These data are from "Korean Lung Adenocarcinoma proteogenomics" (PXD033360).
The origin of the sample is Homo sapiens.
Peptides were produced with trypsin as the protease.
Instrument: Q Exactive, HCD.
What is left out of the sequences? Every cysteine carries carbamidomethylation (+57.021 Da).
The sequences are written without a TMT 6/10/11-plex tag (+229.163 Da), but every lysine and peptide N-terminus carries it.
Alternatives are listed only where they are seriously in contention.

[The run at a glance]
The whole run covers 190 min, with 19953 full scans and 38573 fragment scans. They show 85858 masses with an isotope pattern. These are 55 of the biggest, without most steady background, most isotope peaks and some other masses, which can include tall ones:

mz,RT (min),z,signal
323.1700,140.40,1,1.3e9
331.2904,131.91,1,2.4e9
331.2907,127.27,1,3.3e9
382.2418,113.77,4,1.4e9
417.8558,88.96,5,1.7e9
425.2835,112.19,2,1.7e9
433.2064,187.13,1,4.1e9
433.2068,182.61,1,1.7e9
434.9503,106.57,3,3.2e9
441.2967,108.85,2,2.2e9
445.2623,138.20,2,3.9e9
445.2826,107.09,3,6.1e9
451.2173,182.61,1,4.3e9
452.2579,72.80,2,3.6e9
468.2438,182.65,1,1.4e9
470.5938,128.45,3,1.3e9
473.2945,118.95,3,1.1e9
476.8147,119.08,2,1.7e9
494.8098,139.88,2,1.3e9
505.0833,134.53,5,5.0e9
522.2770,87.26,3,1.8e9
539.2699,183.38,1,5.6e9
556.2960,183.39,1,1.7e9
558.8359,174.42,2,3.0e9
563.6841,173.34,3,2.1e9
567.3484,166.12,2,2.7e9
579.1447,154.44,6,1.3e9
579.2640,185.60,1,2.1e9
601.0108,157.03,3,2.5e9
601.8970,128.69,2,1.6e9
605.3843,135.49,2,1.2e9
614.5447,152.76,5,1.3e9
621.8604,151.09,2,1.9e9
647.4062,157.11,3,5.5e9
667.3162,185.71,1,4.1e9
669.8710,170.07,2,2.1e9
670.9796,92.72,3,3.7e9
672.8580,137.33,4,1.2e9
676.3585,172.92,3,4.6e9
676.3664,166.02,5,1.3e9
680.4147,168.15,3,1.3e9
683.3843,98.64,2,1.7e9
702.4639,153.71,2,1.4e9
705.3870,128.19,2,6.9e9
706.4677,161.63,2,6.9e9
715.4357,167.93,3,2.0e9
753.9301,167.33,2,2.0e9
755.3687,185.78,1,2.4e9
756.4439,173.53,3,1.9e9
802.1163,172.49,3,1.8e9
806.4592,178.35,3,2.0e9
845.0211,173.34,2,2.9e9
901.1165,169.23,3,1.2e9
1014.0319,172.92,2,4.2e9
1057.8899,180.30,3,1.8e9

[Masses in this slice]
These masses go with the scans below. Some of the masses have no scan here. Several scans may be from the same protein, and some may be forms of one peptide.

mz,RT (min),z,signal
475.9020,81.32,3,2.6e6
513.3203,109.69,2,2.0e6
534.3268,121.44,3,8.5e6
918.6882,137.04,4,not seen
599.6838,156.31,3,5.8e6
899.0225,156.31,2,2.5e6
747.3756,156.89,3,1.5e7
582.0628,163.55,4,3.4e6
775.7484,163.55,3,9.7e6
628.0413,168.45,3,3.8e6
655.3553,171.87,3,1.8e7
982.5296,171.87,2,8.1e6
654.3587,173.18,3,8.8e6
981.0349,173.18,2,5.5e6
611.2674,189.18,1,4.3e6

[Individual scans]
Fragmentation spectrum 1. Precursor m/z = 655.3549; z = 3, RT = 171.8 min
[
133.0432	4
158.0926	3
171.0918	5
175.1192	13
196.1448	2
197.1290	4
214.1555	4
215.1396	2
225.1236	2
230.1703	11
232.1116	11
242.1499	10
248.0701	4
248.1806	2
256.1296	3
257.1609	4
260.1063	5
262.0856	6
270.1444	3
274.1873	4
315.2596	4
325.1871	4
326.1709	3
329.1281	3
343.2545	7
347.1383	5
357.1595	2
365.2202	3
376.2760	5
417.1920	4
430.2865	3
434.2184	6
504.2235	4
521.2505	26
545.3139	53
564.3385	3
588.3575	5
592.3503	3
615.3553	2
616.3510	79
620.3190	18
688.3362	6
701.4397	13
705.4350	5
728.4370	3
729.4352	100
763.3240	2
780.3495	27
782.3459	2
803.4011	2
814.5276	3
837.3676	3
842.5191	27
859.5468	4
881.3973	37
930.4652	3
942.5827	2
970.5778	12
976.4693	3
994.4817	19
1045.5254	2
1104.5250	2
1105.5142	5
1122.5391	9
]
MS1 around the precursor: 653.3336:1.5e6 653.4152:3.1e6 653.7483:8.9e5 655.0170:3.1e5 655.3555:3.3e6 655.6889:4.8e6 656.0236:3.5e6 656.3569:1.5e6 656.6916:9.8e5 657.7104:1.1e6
ID: ISDALLQLTCVSCVR
Certainty: 99%
Protein: Inverted formin-2 (INF2, Q27J81)
Peak assignments:
  133.0432 immonium C(cam)
  158.0926 y1-NH3
  175.1192 y1
  197.1290 internal LT-H2O
  214.1555 internal LQ-CO
  215.1396 internal LT
  230.1703 cleaved tag
  232.1116 internal CV-CO
  242.1499 internal LQ
  248.0701 internal SC
  257.1609 y2-NH3
  260.1063 internal CV
  262.0856 internal TC
  274.1873 y2
  315.2596 a1
  329.1281 internal CVS-H2O
  343.2545 b1
  347.1383 internal CVS
  417.1920 y3-NH3
  430.2865 b2
  434.2184 y3
  504.2235 y4-NH3
  521.2505 y4
  545.3139 b3
  588.3575 a4
  616.3510 b4
  620.3190 y5
  701.4397 a5
  729.4352 b5
  763.3240 y6-NH3
  780.3495 y6
  814.5276 a6
  842.5191 b6
  881.3973 y7
  942.5827 a7
  970.5778 b7
  976.4693 y8-H2O
  994.4817 y8
  1104.5250 y9-H2O
  1105.5142 y9-NH3
  1122.5391 y9

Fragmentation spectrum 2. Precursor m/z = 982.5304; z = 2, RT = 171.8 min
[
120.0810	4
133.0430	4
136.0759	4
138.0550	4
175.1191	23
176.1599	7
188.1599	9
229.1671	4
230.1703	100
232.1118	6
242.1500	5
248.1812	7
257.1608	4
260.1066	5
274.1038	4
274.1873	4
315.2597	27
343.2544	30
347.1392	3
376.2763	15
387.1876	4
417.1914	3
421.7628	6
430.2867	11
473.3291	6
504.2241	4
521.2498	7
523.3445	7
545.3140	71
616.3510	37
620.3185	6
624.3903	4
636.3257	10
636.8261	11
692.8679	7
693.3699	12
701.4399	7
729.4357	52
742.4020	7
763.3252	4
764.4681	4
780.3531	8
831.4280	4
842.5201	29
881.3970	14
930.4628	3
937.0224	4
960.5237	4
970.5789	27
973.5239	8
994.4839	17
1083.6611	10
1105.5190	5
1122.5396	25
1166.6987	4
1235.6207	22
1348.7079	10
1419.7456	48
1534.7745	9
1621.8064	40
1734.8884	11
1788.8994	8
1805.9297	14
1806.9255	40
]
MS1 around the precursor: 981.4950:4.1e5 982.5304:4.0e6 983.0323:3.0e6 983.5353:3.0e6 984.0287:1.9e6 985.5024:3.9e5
Same neutral mass as scan 1, at another charge and at about the same time. Shared peaks include that scan's y1, y2, y4, y5, y6, y7, y8 and y9.
ID: ISDALLQLTCVSCVR
Certainty: 99%
Protein: Inverted formin-2 (INF2, Q27J81)
Peak assignments:
  133.0430 immonium C(cam)
  175.1191 y1
  230.1703 cleaved tag
  232.1118 internal CV-CO
  242.1500 internal LQ
  257.1608 y2-NH3
  260.1066 internal CV
  274.1038 internal SDA
  274.1873 y2
  315.2597 a1
  343.2544 b1
  347.1392 internal CVS
  387.1876 internal SDAL
  417.1914 y3-NH3
  430.2867 b2
  504.2241 y4-NH3
  521.2498 y4
  545.3140 b3
  616.3510 b4
  620.3185 y5
  701.4399 a5
  729.4357 b5
  763.3252 y6-NH3
  780.3531 y6
  842.5201 b6
  881.3970 y7
  970.5789 b7
  973.5239 prec-H2O²⁺
  994.4839 y8
  1083.6611 b8
  1105.5190 y9-NH3
  1122.5396 y9
  1166.6987 b9-H2O
  1235.6207 y10
  1348.7079 y11
  1419.7456 y12
  1534.7745 y13
  1621.8064 y14

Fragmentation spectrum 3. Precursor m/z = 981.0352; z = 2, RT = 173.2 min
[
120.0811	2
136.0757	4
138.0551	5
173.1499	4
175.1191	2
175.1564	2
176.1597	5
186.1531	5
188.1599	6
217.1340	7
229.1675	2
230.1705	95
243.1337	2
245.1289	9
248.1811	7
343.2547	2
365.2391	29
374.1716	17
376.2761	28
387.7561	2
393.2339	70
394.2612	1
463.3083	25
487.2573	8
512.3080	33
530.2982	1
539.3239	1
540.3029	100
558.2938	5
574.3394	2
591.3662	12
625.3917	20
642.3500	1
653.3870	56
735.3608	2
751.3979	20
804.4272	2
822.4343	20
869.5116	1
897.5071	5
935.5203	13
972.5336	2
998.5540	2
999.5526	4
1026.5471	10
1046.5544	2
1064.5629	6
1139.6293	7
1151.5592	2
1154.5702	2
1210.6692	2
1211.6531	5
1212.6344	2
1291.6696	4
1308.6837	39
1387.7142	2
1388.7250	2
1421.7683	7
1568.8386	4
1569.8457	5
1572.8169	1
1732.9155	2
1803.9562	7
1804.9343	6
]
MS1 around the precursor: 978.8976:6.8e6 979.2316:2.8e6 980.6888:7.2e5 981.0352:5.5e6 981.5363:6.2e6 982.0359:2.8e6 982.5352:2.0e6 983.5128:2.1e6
ID: YFLPFELACQSK
Certainty: 99%
Protein: Brefeldin A-inhibited guanine nucleotide-exchange protein 1 (ARFGEF1, Q9Y6D6) (or a close relative)
Peak assignments:
  120.0811 immonium F
  136.0757 immonium Y
  217.1340 internal PF-CO
  230.1705 cleaved tag
  243.1337 internal EL
  245.1289 internal PF
  365.2391 a1
  374.1716 internal PFE
  376.2761 y1
  393.2339 b1
  463.3083 y2
  487.2573 internal LPFE
  512.3080 a2
  540.3029 b2
  558.2938 internal PFELA
  574.3394 y3-NH3
  591.3662 y3
  625.3917 a3
  653.3870 b3
  751.3979 y4
  804.4272 y5-H2O
  822.4343 y5
  869.5116 a5
  897.5071 b5
  935.5203 y6
  998.5540 a6
  1026.5471 b6
  1046.5544 y7-H2O
  1064.5629 y7
  1139.6293 b7
  1210.6692 b8
  1308.6837 y9
  1421.7683 y10
  1568.8386 y11
  1569.8457 y11 13C

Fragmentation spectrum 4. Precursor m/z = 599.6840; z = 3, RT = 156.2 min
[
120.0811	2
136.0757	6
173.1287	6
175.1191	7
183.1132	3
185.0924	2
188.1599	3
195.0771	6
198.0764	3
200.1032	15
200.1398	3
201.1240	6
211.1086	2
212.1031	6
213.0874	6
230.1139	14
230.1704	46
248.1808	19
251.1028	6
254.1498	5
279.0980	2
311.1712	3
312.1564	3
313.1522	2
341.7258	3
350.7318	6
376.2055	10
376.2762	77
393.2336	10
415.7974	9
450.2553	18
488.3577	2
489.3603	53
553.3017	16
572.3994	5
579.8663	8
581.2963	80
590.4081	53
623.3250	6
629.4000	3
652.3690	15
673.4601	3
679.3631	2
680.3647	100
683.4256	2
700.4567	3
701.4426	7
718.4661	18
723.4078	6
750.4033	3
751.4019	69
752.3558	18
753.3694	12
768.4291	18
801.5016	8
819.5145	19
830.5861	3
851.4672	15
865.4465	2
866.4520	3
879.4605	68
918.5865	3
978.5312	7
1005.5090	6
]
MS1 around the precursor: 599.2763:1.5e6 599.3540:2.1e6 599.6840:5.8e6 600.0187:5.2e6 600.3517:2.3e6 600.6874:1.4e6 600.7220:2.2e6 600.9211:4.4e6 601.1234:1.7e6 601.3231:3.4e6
ID: YGMVAQVTQTLK
Certainty: 99%
Protein: Apolipoprotein B-100 (APOB, P04114)
Peak assignments:
  136.0757 immonium Y
  173.1287 internal VT-CO
  183.1132 internal VT-H2O
  200.1032 internal AQ
  201.1240 internal VT
  212.1031 internal TQ-H2O
  230.1139 internal TQ
  230.1704 cleaved tag
  350.7318 y4-H2O²⁺
  376.2762 y1
  393.2336 b1
  450.2553 b2
  489.3603 y2
  553.3017 a3
  572.3994 y3-H2O
  581.2963 b3
  590.4081 y3
  652.3690 a4
  680.3647 b4
  700.4567 y4-H2O
  701.4426 y4-NH3
  718.4661 y4
  723.4078 a5
  751.4019 b5
  801.5016 y5-H2O
  819.5145 y5
  851.4672 a6
  879.4605 b6
  918.5865 y6
  978.5312 b7

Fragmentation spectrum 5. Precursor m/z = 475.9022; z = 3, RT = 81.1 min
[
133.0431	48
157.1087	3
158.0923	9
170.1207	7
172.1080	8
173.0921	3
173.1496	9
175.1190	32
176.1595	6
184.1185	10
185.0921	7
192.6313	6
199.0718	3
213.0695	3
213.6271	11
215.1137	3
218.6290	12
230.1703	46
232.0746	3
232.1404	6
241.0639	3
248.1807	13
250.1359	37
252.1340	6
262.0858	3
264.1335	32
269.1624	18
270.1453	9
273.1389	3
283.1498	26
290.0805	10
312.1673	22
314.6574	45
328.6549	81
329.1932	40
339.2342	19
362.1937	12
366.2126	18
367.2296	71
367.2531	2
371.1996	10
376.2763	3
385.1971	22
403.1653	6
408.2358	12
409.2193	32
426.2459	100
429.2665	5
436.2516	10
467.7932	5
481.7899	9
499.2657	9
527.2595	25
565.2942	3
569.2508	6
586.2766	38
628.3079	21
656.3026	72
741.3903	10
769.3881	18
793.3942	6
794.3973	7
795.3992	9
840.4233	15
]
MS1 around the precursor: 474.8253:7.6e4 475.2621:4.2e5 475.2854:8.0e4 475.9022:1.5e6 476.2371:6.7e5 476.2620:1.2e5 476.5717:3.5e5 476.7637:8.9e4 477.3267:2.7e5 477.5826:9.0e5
ID: HCELACPPGR
Certainty: 99%
Protein: Multiple epidermal growth factor-like domains protein 6 (MEGF6, O75095)
Peak assignments:
  133.0431 immonium C(cam)
  157.1087 y1-H2O
  158.0923 y1-NH3
  175.1190 y1
  184.1185 b1²⁺
  213.6271 y4²⁺
  215.1137 y2-NH3
  230.1703 cleaved tag
  232.0746 internal AC
  232.1404 y2
  252.1340 internal PPG
  262.0858 internal CE-CO
  264.1335 b2²⁺
  290.0805 internal CE
  312.1673 y3-NH3
  328.6549 b3²⁺
  329.1932 y3
  339.2342 a1
  367.2296 b1
  385.1971 b4²⁺
  403.1653 internal CEL
  408.2358 y4-H2O
  409.2193 y4-NH3
  426.2459 y4
  499.2657 a2
  527.2595 b2
  569.2508 y5-NH3
  586.2766 y5
  628.3079 a3
  656.3026 b3
  741.3903 a4
  769.3881 b4
  840.4233 b5

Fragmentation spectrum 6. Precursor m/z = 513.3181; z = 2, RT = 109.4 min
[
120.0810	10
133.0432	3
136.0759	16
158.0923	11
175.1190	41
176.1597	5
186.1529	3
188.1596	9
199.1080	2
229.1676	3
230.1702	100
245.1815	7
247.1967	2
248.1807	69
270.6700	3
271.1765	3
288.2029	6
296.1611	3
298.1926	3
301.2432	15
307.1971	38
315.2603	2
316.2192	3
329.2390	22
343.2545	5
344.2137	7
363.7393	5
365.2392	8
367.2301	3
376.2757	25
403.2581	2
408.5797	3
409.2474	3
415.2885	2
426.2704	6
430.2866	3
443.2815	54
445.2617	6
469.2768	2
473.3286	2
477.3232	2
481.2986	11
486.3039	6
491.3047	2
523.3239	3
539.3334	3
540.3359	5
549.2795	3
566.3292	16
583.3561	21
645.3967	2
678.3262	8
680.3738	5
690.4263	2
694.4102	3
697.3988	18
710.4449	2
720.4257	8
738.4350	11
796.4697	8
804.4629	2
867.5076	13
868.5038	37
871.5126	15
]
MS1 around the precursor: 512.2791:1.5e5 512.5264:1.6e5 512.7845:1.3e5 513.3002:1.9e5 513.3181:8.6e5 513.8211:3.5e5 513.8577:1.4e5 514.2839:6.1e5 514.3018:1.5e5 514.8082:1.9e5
ID: VNPPTLR
Certainty: 98%
Protein: Inverted formin-2 (INF2, Q27J81)
Peak assignments:
  158.0923 y1-NH3
  175.1190 y1
  230.1702 cleaved tag
  271.1765 y2-NH3
  288.2029 y2
  296.1611 internal PPT
  301.2432 a1
  329.2390 b1
  409.2474 internal PPTL
  415.2885 a2
  443.2815 b2
  469.2768 y4-NH3
  486.3039 y4
  540.3359 b3
  566.3292 y5-NH3
  583.3561 y5
  680.3738 y6-NH3
  697.3988 y6
  710.4449 a5
  720.4257 b5-H2O
  738.4350 b5

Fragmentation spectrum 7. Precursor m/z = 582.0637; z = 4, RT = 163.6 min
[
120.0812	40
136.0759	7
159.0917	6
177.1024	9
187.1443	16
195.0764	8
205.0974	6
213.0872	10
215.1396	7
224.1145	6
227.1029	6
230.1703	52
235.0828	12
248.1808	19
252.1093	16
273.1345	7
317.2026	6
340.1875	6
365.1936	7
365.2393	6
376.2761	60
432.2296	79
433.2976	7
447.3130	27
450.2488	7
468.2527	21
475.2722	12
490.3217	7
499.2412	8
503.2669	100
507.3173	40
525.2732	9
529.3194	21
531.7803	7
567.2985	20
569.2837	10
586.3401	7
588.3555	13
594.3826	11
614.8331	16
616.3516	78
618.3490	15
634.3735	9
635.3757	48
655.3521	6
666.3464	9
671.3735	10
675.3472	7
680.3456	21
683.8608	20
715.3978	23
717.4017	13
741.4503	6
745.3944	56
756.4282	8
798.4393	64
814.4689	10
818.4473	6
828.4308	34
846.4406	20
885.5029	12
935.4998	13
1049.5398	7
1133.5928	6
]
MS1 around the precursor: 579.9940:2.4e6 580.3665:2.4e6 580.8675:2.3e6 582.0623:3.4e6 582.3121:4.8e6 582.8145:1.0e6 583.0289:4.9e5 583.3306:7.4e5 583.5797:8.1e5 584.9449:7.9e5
ID: SDALETLGFLNHYQMK
Certainty: 99%
Protein: Heterogeneous nuclear ribonucleoprotein L (HNRNPL, P14866)
Peak assignments:
  120.0812 immonium F
  136.0759 immonium Y
  177.1024 internal GF-CO
  187.1443 internal TL-CO
  205.0974 internal GF
  215.1396 internal TL
  224.1145 internal NH-CO
  230.1703 cleaved tag
  252.1093 internal NH
  317.2026 b1
  365.1936 internal LNH
  376.2761 y1
  432.2296 b2
  468.2527 y5²⁺
  475.2722 a3
  503.2669 b3
  507.3173 y2
  525.2732 y6²⁺
  588.3555 a4
  616.3516 b4
  618.3490 y3-NH3
  635.3757 y3
  655.3521 y8²⁺
  675.3472 y9-NH3²⁺
  683.8608 y9²⁺
  717.4017 a5
  745.3944 b5
  798.4393 y4
  818.4473 a6
  828.4308 b6-H2O
  846.4406 b6
  935.4998 y5
  1049.5398 y6

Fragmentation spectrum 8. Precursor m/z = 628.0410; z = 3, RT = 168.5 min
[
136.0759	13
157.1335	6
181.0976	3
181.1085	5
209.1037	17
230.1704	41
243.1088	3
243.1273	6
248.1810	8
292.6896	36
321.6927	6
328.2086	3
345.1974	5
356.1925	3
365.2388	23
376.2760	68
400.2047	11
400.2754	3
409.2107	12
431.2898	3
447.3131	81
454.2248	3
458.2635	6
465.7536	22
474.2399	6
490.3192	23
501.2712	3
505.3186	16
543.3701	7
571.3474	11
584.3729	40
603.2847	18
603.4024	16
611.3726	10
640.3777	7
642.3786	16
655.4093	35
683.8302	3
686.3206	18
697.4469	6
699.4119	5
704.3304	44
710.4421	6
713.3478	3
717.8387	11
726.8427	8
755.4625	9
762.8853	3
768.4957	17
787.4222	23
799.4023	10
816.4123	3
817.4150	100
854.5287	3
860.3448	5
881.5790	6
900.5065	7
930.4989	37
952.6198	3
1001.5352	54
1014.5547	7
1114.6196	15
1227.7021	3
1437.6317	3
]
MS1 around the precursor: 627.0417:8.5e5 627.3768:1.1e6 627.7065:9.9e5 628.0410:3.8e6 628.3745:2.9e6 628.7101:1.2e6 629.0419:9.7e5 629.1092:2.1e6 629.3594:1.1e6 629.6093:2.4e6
ID: DEETLIALLAHAK
Certainty: 99%
Protein: Peptidyl-tRNA hydrolase 2, mitochondrial (PTRH2, Q9Y3E5)
Peak assignments:
  181.1085 internal AH-CO
  209.1037 internal AH
  230.1704 cleaved tag
  292.6896 y3²⁺
  328.2086 y4²⁺
  345.1974 b1
  376.2760 y1
  447.3131 y2
  474.2399 b2
  584.3729 y3
  603.2847 b3
  655.4093 y4
  686.3206 b4-H2O
  704.3304 b4
  768.4957 y5
  799.4023 b5-H2O
  817.4150 b5
  881.5790 y6
  930.4989 b6
  952.6198 y7
  1001.5352 b7
  1114.6196 b8
  1227.7021 b9

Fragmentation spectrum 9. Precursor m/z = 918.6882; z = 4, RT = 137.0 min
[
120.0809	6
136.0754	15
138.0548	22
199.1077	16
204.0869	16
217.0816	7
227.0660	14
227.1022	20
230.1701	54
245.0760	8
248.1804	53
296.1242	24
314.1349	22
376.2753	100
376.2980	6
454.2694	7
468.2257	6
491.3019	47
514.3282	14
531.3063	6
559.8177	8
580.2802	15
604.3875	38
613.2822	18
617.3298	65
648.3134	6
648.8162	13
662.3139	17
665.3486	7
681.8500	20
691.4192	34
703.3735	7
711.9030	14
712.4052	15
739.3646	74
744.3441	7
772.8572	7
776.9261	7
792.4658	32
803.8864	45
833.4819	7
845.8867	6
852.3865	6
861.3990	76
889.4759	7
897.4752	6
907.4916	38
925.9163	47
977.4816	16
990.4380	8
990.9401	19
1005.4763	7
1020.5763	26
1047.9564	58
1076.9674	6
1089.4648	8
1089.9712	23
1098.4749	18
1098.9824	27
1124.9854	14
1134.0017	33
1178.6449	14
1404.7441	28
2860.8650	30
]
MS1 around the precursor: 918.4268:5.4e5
ID: GARPPAAGPGGDEDEDEEDTAPESALDTSLDK as its M+1 isotope
Certainty: 99%
Protein: Inverted formin-2 (INF2, Q27J81)
Peak assignments:
  199.1077 internal PE-CO
  217.0816 internal DT
  227.0660 internal DE-H2O
  227.1022 internal PE
  230.1701 cleaved tag
  245.0760 internal DE
  296.1242 internal PES-H2O
  314.1349 internal PES
  376.2753 y1
  454.2694 b8²⁺
  491.3019 y2
  514.3282 b3
  531.3063 b10²⁺
  559.8177 b11²⁺
  604.3875 y3
  613.2822 internal PESALD
  617.3298 b12²⁺
  681.8500 b13²⁺
  691.4192 y4
  739.3646 b14²⁺
  792.4658 y5
  803.8864 b15²⁺
  833.4819 b7-NH3
  852.3865 b16-H2O²⁺
  861.3990 b16²⁺
  889.4759 y6-H2O
  907.4916 y6
  925.9163 b17²⁺
  990.4380 b18²⁺
  990.9401 b18²⁺ 13C
  1020.5763 y7
  1047.9564 b19²⁺
  1089.4648 b20-H2O²⁺
  1089.9712 b20-NH3²⁺
  1098.4749 b20²⁺
  1098.9824 b20²⁺ 13C
  1124.9854 b21-H2O²⁺
  1134.0017 b21²⁺
  1178.6449 y9
  1404.7441 y11

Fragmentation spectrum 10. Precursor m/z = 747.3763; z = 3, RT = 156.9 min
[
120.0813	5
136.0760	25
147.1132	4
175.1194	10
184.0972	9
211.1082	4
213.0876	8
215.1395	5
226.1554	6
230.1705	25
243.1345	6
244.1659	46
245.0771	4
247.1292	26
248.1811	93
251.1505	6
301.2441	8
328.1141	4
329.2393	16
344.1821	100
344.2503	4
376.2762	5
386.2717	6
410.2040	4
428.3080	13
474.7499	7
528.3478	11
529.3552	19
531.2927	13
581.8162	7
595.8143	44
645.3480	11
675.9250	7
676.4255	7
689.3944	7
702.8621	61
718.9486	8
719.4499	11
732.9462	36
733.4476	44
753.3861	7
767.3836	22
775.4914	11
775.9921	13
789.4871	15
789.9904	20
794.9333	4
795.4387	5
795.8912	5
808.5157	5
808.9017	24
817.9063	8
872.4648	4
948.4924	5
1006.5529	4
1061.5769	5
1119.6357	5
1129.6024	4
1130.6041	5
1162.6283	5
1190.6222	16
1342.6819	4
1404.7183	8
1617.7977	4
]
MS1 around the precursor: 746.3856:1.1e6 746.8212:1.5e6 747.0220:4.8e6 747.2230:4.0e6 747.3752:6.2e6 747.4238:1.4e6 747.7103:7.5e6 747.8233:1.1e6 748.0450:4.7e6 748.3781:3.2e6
ID: unidentified

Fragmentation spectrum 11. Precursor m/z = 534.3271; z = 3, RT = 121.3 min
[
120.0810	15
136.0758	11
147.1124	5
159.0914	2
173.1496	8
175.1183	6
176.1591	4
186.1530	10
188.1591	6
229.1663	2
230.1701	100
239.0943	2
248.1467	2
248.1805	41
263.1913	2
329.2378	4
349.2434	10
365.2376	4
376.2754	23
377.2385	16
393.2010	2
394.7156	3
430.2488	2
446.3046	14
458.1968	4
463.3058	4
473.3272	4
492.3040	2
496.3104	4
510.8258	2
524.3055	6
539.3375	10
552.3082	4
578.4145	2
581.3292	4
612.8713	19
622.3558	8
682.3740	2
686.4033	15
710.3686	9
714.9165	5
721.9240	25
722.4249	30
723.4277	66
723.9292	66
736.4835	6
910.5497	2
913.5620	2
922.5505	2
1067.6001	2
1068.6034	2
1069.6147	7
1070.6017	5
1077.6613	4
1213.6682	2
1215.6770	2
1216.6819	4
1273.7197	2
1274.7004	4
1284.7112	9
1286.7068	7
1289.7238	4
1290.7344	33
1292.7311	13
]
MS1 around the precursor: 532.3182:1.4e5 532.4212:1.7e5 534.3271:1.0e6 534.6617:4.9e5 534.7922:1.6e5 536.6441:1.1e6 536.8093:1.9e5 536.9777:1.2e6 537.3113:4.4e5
ID: FFGEGTKK
Certainty: 99%
Protein: Apolipoprotein B-100 (APOB, P04114)
Peak assignments:
  120.0810 immonium F
  230.1701 cleaved tag
  349.2434 a1
  376.2754 y1
  377.2385 b1
  446.3046 y4²⁺
  496.3104 a2
  510.8258 y5²⁺
  524.3055 b2
  539.3375 y6²⁺
  581.3292 b3
  612.8713 y7²⁺
  682.3740 a4
  710.3686 b4
  1077.6613 y6

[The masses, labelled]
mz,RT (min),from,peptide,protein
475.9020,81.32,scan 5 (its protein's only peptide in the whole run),HCELACPPGR,MEGF6 (rests on one peptide)
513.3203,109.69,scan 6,VNPPTLR,INF2
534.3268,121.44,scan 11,FFGEGTKK,APOB
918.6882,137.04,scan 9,GARPPAAGPGGDEDEDEEDTAPESALDTSLDK as its M+1 isotope,INF2
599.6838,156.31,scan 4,YGMVAQVTQTLK,APOB
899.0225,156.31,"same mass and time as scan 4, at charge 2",YGMVAQVTQTLK,APOB
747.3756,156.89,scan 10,not assigned,-
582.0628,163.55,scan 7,SDALETLGFLNHYQMK,HNRNPL
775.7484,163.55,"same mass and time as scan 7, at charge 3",SDALETLGFLNHYQMK,HNRNPL
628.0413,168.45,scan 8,DEETLIALLAHAK,PTRH2
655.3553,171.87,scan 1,ISDALLQLTCVSCVR,INF2
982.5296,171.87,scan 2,ISDALLQLTCVSCVR,INF2
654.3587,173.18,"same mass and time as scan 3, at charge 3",YFLPFELACQSK,ARFGEF1 (or a close relative)
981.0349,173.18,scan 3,YFLPFELACQSK,ARFGEF1 (or a close relative)
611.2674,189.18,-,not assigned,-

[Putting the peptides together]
- Scans 1, 2, 6 and 9: 3 peptides of Inverted formin-2 (INF2, Q27J81). These scans cover residues 92-106, 557-563 and 1160-1191 of its 1249 residues.
- Scans 4 and 11: 2 peptides of Apolipoprotein B-100 (APOB, P04114). These scans cover residues 276-287 and 298-305 of its 4563 residues.